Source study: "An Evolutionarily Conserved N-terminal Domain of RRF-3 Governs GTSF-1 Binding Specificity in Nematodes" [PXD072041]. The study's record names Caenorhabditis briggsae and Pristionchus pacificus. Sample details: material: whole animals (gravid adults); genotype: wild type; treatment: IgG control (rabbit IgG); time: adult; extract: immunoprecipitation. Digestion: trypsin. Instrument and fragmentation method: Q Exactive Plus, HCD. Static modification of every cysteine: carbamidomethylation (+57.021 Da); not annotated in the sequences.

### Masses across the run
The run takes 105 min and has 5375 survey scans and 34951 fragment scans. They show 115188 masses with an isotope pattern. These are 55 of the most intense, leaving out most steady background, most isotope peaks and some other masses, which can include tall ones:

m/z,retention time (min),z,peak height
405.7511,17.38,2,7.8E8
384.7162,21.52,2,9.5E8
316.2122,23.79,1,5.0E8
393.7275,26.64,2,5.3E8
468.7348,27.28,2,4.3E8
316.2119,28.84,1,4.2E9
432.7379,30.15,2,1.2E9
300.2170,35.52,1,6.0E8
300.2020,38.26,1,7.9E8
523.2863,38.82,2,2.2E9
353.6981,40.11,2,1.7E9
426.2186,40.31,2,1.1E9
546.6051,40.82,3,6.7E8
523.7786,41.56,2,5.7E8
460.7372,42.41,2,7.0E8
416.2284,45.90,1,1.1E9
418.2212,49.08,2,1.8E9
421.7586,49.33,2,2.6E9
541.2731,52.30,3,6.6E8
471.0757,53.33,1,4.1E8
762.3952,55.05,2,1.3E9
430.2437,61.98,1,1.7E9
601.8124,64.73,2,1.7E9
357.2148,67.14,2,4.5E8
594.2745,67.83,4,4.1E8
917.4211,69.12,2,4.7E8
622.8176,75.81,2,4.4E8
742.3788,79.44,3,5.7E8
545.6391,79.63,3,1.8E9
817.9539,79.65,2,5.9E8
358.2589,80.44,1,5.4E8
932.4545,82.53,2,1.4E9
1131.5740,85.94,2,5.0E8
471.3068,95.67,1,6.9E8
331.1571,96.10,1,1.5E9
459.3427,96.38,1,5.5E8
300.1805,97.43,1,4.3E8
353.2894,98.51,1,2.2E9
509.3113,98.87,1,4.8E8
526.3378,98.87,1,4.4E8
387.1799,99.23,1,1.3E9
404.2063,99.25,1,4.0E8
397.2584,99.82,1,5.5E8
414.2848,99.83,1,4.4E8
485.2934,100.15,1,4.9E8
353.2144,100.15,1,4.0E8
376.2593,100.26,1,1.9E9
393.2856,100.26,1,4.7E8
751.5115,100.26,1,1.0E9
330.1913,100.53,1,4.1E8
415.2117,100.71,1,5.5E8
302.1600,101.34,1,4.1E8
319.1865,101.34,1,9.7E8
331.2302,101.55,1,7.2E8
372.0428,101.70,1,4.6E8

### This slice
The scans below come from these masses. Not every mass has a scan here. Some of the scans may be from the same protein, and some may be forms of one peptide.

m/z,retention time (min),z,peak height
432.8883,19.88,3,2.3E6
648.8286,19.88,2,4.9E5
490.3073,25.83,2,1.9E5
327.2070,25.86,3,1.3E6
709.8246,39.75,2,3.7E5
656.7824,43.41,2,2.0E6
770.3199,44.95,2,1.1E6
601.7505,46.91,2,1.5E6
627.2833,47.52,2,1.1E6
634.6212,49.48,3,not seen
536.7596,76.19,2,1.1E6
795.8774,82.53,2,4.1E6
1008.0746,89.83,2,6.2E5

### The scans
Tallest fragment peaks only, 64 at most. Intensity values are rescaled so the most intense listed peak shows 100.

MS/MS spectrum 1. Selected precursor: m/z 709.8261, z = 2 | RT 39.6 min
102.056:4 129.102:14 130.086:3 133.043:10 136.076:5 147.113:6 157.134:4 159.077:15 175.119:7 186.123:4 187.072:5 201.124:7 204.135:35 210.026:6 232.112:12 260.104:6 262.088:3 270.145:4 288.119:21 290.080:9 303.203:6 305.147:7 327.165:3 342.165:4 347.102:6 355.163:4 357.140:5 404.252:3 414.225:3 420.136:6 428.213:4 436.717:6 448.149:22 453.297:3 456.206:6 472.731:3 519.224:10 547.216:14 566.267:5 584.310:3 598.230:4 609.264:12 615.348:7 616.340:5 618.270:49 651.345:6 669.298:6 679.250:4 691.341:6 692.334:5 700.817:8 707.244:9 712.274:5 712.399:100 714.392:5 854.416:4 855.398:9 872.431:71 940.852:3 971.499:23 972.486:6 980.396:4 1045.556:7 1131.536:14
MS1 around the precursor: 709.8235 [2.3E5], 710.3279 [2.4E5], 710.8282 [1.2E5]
Match: TGECVCPPNTVGK
Confidence: 0.99
Alternative assignments: nothing close
Fragment assignments:
| m/z | ion |
|---|---|
| 102.056 | immonium E |
| 129.102 | y1-H2O |
| 130.086 | y1-NH3 |
| 133.043 | immonium C(cam) |
| 147.113 | y1 |
| 159.077 | b2 |
| 186.123 | y2-H2O |
| 187.072 | int. GE |
| 201.124 | int. TV |
| 204.135 | y2 |
| 262.088 | int. EC-CO |
| 288.119 | b3 |
| 290.080 | int. EC |
| 303.203 | y3 |
| 347.102 | int. GEC |
| 404.252 | y4 |
| 420.136 | int. CVC |
| 436.717 | y8++ |
| 448.149 | b4 |
| 519.224 | a5 |
| 547.216 | b5 |
| 566.267 | y10++ |
| 615.348 | y6 |
| 679.250 | a6 |
| 700.817 | p-H2O++ |
| 707.244 | b6 |
| 712.399 | y7 |
| 854.416 | y8-H2O |
| 855.398 | y8-NH3 |
| 872.431 | y8 |
| 971.499 | y9 |
| 1131.536 | y10 |

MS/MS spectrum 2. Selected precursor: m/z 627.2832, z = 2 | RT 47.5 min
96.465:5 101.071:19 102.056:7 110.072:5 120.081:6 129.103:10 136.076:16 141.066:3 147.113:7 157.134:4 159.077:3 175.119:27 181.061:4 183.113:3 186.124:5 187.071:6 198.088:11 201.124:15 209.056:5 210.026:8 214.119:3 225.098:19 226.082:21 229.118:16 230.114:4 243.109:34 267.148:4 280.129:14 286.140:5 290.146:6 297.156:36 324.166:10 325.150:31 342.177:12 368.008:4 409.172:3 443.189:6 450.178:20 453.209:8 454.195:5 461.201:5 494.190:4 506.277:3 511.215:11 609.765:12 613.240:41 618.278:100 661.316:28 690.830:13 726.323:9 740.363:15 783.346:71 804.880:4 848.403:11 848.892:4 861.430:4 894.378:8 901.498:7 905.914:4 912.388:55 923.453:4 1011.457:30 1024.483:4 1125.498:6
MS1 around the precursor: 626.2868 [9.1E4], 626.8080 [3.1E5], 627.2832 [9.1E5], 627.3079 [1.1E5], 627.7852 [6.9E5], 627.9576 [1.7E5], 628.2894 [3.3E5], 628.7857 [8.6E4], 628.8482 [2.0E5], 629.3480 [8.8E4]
Match: QNVEGLYCDR
Confidence: 0.99
Alternative assignments: nothing close
Fragment assignments:
| m/z | ion |
|---|---|
| 101.071 | a1 |
| 102.056 | immonium E |
| 136.076 | immonium Y |
| 159.077 | int. EG-CO |
| 175.119 | y1 |
| 186.124 | int. NV-CO |
| 187.071 | int. EG |
| 201.124 | int. VE-CO |
| 214.119 | int. NV |
| 225.098 | b2-H2O |
| 226.082 | b2-NH3 |
| 229.118 | int. VE |
| 243.109 | b2 |
| 286.140 | int. VEG |
| 290.146 | y2 |
| 324.166 | b3-H2O |
| 325.150 | b3-NH3 |
| 342.177 | b3 |
| 450.178 | y3 |
| 453.209 | b4-H2O |
| 454.195 | b4-NH3 |
| 511.215 | b5-NH3 |
| 613.240 | y4 |
| 618.278 | p-H2O++ |
| 726.323 | y5 |
| 783.346 | y6 |
| 894.378 | y7-H2O |
| 912.388 | y7 |
| 1011.457 | y8 |
| 1125.498 | y9 |

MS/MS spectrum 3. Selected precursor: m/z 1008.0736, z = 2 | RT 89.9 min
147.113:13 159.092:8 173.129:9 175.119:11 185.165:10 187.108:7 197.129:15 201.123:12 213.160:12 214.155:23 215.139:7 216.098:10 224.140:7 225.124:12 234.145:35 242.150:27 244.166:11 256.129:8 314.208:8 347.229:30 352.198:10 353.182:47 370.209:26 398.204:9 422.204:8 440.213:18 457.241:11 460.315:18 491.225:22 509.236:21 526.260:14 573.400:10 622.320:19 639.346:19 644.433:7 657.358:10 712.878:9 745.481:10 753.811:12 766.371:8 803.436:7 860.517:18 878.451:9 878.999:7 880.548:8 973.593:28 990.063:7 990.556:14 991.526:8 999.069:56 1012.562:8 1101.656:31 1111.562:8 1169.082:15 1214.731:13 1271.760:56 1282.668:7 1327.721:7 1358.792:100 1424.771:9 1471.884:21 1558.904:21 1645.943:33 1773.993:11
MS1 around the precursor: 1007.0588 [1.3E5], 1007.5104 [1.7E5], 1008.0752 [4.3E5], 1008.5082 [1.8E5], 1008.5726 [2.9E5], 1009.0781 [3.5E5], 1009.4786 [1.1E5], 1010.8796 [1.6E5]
Match: QLQSSISGLQLDTALLLSK
Confidence: 0.99
Alternative assignments: nothing close
Fragment assignments:
| m/z | ion |
|---|---|
| 147.113 | y1 |
| 173.129 | int. SI-CO |
| 201.123 | int. SI |
| 214.155 | a2 |
| 216.098 | int. QS |
| 224.140 | b2-H2O |
| 225.124 | b2-NH3 |
| 234.145 | y2 |
| 242.150 | b2 |
| 314.208 | int. LLS |
| 347.229 | y3 |
| 352.198 | b3-H2O |
| 353.182 | b3-NH3 |
| 370.209 | b3 |
| 440.213 | b4-NH3 |
| 457.241 | b4 |
| 460.315 | y4 |
| 526.260 | b5-H2O |
| 573.400 | y5 |
| 639.346 | b6-H2O |
| 644.433 | y6 |
| 657.358 | b6 |
| 745.481 | y7 |
| 860.517 | y8 |
| 878.999 | y17-NH3++ |
| 973.593 | y9 |
| 999.069 | p-H2O++ |
| 1101.656 | y10 |
| 1214.731 | y11 |
| 1271.760 | y12 |
| 1358.792 | y13 |
| 1471.884 | y14 |
| 1558.904 | y15 |
| 1645.943 | y16 |
| 1773.993 | y17 |

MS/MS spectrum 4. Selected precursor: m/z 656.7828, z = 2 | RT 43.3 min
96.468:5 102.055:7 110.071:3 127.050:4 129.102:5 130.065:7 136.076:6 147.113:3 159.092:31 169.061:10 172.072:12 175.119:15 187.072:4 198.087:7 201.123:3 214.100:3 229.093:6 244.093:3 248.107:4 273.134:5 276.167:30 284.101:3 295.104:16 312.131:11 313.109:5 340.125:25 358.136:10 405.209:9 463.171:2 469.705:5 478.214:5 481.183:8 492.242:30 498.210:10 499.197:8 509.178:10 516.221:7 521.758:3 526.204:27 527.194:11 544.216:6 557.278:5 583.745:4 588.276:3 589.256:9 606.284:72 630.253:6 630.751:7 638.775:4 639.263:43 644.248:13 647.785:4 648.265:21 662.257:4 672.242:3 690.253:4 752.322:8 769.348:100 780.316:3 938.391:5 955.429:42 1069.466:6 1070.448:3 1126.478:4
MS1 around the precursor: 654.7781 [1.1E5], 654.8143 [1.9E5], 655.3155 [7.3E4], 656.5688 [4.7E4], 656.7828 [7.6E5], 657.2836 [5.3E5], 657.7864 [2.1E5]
Match: EGGNWYNSETR
Confidence: 0.99
Alternative assignments: nothing close
Fragment assignments:
| m/z | ion |
|---|---|
| 102.055 | a1 |
| 136.076 | immonium Y |
| 159.092 | immonium W |
| 169.061 | b2-H2O |
| 172.072 | int. GN |
| 175.119 | y1 |
| 187.072 | b2 |
| 229.093 | int. GGN |
| 244.093 | b3 |
| 276.167 | y2 |
| 340.125 | b4-H2O |
| 358.136 | b4 |
| 405.209 | y3 |
| 469.705 | y7-NH3++ |
| 478.214 | y7++ |
| 492.242 | y4 |
| 516.221 | a5 |
| 526.204 | b5-H2O |
| 527.194 | b5-NH3 |
| 544.216 | b5 |
| 583.745 | y10-NH3++ |
| 588.276 | y5-H2O |
| 589.256 | y5-NH3 |
| 606.284 | y5 |
| 648.265 | p-NH3++ |
| 690.253 | b6-NH3 |
| 752.322 | y6-NH3 |
| 769.348 | y6 |
| 955.429 | y7 |
| 1069.466 | y8 |

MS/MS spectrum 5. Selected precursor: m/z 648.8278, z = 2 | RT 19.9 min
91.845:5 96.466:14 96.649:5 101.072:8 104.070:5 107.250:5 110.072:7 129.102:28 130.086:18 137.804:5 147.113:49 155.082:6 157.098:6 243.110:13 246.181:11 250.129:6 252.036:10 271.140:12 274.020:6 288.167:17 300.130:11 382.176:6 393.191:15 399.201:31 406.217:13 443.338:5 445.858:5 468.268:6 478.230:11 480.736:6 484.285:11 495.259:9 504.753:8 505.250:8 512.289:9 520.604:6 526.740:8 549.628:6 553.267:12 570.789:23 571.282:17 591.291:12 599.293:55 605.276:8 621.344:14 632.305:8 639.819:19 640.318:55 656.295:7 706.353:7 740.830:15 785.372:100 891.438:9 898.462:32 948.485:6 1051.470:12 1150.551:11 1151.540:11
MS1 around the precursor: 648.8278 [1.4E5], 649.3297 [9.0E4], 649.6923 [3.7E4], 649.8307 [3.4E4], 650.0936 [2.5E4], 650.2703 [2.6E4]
Match: VGNQLHGGQCVK
Confidence: 0.99
Alternative assignments: nothing close
Fragment assignments:
| m/z | ion |
|---|---|
| 101.072 | immonium Q |
| 110.072 | immonium H |
| 129.102 | a2 |
| 130.086 | y1-NH3 |
| 147.113 | y1 |
| 157.098 | b2 |
| 243.110 | int. NQ |
| 246.181 | y2 |
| 271.140 | b3 |
| 300.130 | int. GNQ |
| 382.176 | b4-NH3 |
| 393.191 | y7++ |
| 399.201 | b4 |
| 406.217 | y3 |
| 484.285 | a5 |
| 495.259 | b5-NH3 |
| 505.250 | y9-NH3++ |
| 512.289 | b5 |
| 570.789 | y10++ |
| 591.291 | y5 |
| 599.293 | y11++ |
| 632.305 | b6-NH3 |
| 639.819 | p-H2O++ |
| 640.318 | p-NH3++ |
| 706.353 | b7 |
| 785.372 | y7 |
| 891.438 | b9 |
| 898.462 | y8 |
| 1051.470 | b10 |
| 1150.551 | b11 |

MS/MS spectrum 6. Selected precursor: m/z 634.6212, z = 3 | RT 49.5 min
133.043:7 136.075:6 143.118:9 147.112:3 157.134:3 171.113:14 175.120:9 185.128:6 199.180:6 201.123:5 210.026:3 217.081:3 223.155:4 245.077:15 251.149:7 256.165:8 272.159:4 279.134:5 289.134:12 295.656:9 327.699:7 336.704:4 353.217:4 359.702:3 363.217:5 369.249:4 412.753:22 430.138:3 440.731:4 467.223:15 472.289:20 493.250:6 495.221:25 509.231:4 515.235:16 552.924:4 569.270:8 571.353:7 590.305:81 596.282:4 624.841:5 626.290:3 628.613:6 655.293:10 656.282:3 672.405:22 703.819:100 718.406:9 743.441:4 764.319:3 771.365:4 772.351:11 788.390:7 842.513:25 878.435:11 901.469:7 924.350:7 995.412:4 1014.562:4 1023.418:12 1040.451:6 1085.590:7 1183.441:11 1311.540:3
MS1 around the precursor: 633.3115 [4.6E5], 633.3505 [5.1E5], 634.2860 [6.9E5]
Match: DELHPGDCVCKPGFGGR isolated at M+1
Confidence: 0.99
Alternative assignments: nothing close
Fragment assignments:
| m/z | ion |
|---|---|
| 133.043 | immonium C(cam) |
| 175.120 | y1 |
| 217.081 | a2 |
| 223.155 | int. LH-CO |
| 245.077 | b2 |
| 251.149 | int. LH |
| 289.134 | int. CK |
| 295.656 | y6++ |
| 359.702 | y7++ |
| 430.138 | int. PGDC |
| 467.223 | a4 |
| 493.250 | y5 |
| 495.221 | b4 |
| 515.235 | y14+++ |
| 569.270 | y10++ |
| 590.305 | y6 |
| 628.613 | p-NH3+++ |
| 655.293 | y12++ |
| 656.282 | b11++ |
| 703.819 | y13++ |
| 718.406 | y7 |
| 764.319 | b7 |
| 772.351 | y14++ |
| 878.435 | y8 |
| 924.350 | b8 |
| 1023.418 | b9 |
| 1183.441 | b10 |
| 1311.540 | b11 |

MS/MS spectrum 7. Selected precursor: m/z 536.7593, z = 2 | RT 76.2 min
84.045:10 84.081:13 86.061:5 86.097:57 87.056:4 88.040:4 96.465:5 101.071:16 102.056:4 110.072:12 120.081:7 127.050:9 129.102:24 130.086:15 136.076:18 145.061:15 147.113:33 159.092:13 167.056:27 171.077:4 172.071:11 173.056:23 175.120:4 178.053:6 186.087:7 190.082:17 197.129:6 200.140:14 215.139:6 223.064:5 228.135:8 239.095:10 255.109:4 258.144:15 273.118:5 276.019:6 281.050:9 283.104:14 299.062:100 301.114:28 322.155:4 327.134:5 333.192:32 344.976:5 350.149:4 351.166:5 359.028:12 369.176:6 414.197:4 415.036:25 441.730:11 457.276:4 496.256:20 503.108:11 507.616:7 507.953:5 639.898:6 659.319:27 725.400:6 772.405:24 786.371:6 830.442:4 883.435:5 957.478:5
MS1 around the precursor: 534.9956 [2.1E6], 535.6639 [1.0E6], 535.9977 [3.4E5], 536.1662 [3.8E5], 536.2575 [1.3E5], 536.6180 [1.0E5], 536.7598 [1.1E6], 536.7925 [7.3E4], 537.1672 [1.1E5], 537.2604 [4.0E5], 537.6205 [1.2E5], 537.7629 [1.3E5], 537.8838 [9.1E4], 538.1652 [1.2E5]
Match: N(+0.98)GQLYYWK
Confidence: 0.99
Alternative assignments: nothing close
Fragment assignments:
| m/z | ion |
|---|---|
| 84.045 | immonium Q-NH3 |
| 84.081 | immonium K-NH3 |
| 86.097 | immonium L/I |
| 88.040 | a1 |
| 101.071 | immonium Q |
| 129.102 | y1-H2O |
| 130.086 | y1-NH3 |
| 136.076 | immonium Y |
| 145.061 | a2 |
| 147.113 | y1 |
| 159.092 | immonium W |
| 173.056 | b2 |
| 186.087 | int. GQ |
| 273.118 | a3 |
| 283.104 | b3-H2O |
| 301.114 | b3 |
| 322.155 | int. YW-CO |
| 327.134 | int. YY |
| 333.192 | y2 |
| 350.149 | int. YW |
| 414.197 | b4 |
| 496.256 | y3 |
| 659.319 | y4 |
| 772.405 | y5 |
| 883.435 | y6-NH3 |
| 957.478 | y7 |

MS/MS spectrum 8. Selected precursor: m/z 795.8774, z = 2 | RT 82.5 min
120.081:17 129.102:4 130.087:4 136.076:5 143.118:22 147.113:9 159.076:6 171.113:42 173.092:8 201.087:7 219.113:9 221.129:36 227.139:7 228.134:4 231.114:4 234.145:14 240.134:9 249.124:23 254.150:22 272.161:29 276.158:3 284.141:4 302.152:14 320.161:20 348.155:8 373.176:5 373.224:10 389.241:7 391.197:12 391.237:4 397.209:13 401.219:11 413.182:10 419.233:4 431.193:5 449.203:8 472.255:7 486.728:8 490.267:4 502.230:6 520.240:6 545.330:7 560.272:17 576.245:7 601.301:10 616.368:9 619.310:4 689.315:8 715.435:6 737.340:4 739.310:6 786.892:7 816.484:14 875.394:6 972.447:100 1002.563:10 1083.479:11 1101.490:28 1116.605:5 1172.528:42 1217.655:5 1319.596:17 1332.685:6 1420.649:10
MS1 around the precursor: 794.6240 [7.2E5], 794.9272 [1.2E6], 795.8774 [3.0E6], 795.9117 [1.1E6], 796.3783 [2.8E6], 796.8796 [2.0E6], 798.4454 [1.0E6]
Match: VATFAEPWEYYSK
Confidence: 0.99
Alternative assignments: nothing close
Fragment assignments:
| m/z | ion |
|---|---|
| 120.081 | immonium F |
| 129.102 | y1-H2O |
| 130.087 | y1-NH3 |
| 136.076 | immonium Y |
| 143.118 | a2 |
| 147.113 | y1 |
| 171.113 | b2 |
| 173.092 | int. AT |
| 201.087 | int. AE |
| 219.113 | int. FA |
| 221.129 | int. TF-CO |
| 231.114 | int. TF-H2O |
| 234.145 | y2 |
| 249.124 | int. TF |
| 254.150 | b3-H2O |
| 272.161 | b3 |
| 284.141 | int. PW |
| 302.152 | int. ATF-H2O |
| 320.161 | int. ATF |
| 348.155 | int. FAE |
| 391.197 | int. ATFA |
| 391.237 | a4 |
| 397.209 | y3 |
| 401.219 | b4-H2O |
| 413.182 | int. EPW |
| 419.233 | b4 |
| 449.203 | int. TFAE |
| 472.255 | b5-H2O |
| 486.728 | y7++ |
| 490.267 | b5 |
| 560.272 | y4 |
| 576.245 | int. PWEY |
| 601.301 | b6-H2O |
| 619.310 | b6 |
| 689.315 | y5 |
| 737.340 | y12-H2O++ |
| 739.310 | int. PWEYY |
| 875.394 | y6 |
| 972.447 | y7 |
| 1083.479 | y8-H2O |
| 1101.490 | y8 |
| 1172.528 | y9 |
| 1319.596 | y10 |
| 1420.649 | y11 |

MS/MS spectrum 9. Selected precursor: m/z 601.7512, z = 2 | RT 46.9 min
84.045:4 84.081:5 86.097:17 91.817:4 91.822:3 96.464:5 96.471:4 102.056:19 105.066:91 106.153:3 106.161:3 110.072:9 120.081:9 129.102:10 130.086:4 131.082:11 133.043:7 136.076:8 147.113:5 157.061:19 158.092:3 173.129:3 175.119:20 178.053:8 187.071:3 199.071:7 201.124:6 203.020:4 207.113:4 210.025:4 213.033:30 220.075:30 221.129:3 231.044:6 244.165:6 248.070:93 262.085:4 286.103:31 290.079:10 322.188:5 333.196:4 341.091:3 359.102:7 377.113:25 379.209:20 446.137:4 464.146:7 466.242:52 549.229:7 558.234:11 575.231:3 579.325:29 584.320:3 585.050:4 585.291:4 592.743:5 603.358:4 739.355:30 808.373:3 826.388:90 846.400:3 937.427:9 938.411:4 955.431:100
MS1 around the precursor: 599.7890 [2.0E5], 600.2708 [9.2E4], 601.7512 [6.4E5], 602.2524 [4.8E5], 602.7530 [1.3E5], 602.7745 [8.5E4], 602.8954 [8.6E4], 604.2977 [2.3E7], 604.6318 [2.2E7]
Match: SCESCISGFR
Confidence: 0.99
Alternative assignments: nothing close
Fragment assignments:
| m/z | ion |
|---|---|
| 84.045 | immonium E-H2O |
| 86.097 | immonium L/I |
| 102.056 | immonium E |
| 120.081 | immonium F |
| 133.043 | immonium C(cam) |
| 158.092 | y1-NH3 |
| 173.129 | int. IS-CO |
| 175.119 | y1 |
| 201.124 | int. IS |
| 220.075 | a2 |
| 248.070 | b2 |
| 262.085 | int. CE-CO |
| 290.079 | int. CE |
| 322.188 | y2 |
| 359.102 | b3-H2O |
| 377.113 | b3 |
| 379.209 | y3 |
| 446.137 | b4-H2O |
| 464.146 | b4 |
| 466.242 | y4 |
| 549.229 | y9-H2O++ |
| 558.234 | y9++ |
| 579.325 | y5 |
| 592.743 | p-H2O++ |
| 739.355 | y6 |
| 808.373 | y7-H2O |
| 826.388 | y7 |
| 937.427 | y8-H2O |
| 938.411 | y8-NH3 |
| 955.431 | y8 |

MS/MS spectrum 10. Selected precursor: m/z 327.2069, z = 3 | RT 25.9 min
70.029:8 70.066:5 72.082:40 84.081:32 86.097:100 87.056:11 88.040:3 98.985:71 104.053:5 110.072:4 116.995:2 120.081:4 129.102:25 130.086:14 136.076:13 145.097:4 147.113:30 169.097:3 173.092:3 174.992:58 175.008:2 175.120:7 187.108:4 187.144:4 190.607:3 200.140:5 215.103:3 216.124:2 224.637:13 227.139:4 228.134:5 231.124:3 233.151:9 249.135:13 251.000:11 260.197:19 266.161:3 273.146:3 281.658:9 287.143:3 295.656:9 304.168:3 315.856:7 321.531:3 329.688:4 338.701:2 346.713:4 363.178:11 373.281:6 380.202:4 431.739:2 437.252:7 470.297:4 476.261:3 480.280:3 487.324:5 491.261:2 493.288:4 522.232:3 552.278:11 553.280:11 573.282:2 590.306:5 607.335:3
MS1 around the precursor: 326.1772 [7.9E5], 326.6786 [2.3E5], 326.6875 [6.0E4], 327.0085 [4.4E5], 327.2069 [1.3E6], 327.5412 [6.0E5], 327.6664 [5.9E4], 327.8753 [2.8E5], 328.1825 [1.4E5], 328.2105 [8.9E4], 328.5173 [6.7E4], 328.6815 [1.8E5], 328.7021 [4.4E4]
Match: KHNLNILK
Confidence: 0.99
Alternative assignments: nothing close
Fragment assignments:
| m/z | ion |
|---|---|
| 84.081 | immonium K-NH3 |
| 86.097 | immonium L/I |
| 87.056 | immonium N |
| 110.072 | immonium H |
| 129.102 | y1-H2O |
| 130.086 | y1-NH3 |
| 147.113 | y1 |
| 187.144 | y3++ |
| 190.607 | b3++ |
| 249.135 | b2-NH3 |
| 260.197 | y2 |
| 266.161 | b2 |
| 295.656 | b5-NH3++ |
| 304.168 | b5++ |
| 321.531 | p-NH3+++ |
| 363.178 | b3-NH3 |
| 373.281 | y3 |
| 380.202 | b3 |
| 470.297 | y4-NH3 |
| 476.261 | b4-NH3 |
| 487.324 | y4 |
| 493.288 | b4 |
| 590.306 | b5-NH3 |
| 607.335 | b5 |

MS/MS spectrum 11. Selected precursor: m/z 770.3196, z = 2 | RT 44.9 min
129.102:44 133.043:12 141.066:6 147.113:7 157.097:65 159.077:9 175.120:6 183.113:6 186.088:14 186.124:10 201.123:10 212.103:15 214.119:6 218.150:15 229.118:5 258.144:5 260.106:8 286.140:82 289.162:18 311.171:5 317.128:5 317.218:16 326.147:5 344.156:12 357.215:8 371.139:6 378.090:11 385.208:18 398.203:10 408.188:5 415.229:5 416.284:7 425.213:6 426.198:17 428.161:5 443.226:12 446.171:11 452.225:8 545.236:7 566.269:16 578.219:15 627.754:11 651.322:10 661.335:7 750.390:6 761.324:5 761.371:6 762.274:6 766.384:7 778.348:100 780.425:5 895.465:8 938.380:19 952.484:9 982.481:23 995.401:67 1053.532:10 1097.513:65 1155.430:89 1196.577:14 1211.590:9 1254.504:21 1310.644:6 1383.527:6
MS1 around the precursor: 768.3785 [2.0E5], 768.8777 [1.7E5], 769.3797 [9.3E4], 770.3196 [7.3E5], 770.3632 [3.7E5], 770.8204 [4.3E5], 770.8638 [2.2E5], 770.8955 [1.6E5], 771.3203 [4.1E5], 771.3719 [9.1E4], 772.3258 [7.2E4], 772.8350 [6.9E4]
Match: GVEVCGCPDNYGGR
Confidence: 0.99
Alternative assignments: nothing close
Fragment assignments:
| m/z | ion |
|---|---|
| 129.102 | a2 |
| 133.043 | immonium C(cam) |
| 157.097 | b2 |
| 175.120 | y1 |
| 201.123 | int. VE-CO |
| 229.118 | int. VE |
| 258.144 | a3 |
| 260.106 | int. VC |
| 286.140 | b3 |
| 289.162 | y3 |
| 317.128 | int. VCG |
| 357.215 | a4 |
| 378.090 | int. CGC |
| 385.208 | b4 |
| 446.171 | int. EVCG |
| 452.225 | y4 |
| 545.236 | b5 |
| 566.269 | y5 |
| 578.219 | y10++ |
| 627.754 | y11++ |
| 778.348 | y7 |
| 938.380 | y8 |
| 995.401 | y9 |
| 1155.430 | y10 |
| 1254.504 | y11 |
Apparently also in the isolation window: GTANVDSDSNYVVAK, charge 2, m/z 770.36; its peaks: y1 147.113, b2 159.077, y2 218.150, y3 317.218, b4 344.156, y4 416.284, b5 443.226, y7 780.425, y9 982.481, y10 1097.513, y11 1196.577

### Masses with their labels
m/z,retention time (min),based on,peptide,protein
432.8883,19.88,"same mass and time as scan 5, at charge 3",VGNQLHGGQCVK,Lam-3 (A0A2A6BM23)
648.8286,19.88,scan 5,VGNQLHGGQCVK,Lam-3 (A0A2A6BM23)
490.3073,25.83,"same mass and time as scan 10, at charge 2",KHNLNILK,Lam-3 (A0A2A6BM23)
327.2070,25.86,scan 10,KHNLNILK,Lam-3 (A0A2A6BM23)
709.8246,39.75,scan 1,TGECVCPPNTVGK,Lam-3 (A0A2A6BM23)
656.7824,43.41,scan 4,EGGNWYNSETR,Lam-3 (A0A2A6BM23)
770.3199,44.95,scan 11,GVEVCGCPDNYGGR,Lam-3 (A0A2A6BM23)
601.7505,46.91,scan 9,SCESCISGFR,Lam-3 (A0A2A6BM23)
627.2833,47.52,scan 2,QNVEGLYCDR,Lam-3 (A0A2A6BM23)
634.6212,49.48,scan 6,DELHPGDCVCKPGFGGR isolated at M+1,Lam-3 (A0A2A6BM23)
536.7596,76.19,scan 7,N(+0.98)GQLYYWK,Lam-3 (A0A2A6BM23)
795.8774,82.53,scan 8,VATFAEPWEYYSK,Lam-3 (A0A2A6BM23)
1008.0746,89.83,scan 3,QLQSSISGLQLDTALLLSK,Lam-3 (A0A2A6BM23)

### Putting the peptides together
- Scans 1, 2, 3, 4, 5, 6, 7, 8, 9, 10 and 11: 11 peptides of Lam-3 (WBGene00109058, A0A2A6BM23, Pristionchus pacificus). These scans cover residues 66-82, 122-131, 205-212, 281-291, 319-337, 361-384, 386-397, 772-784 and 935-955 of its 2969 residues.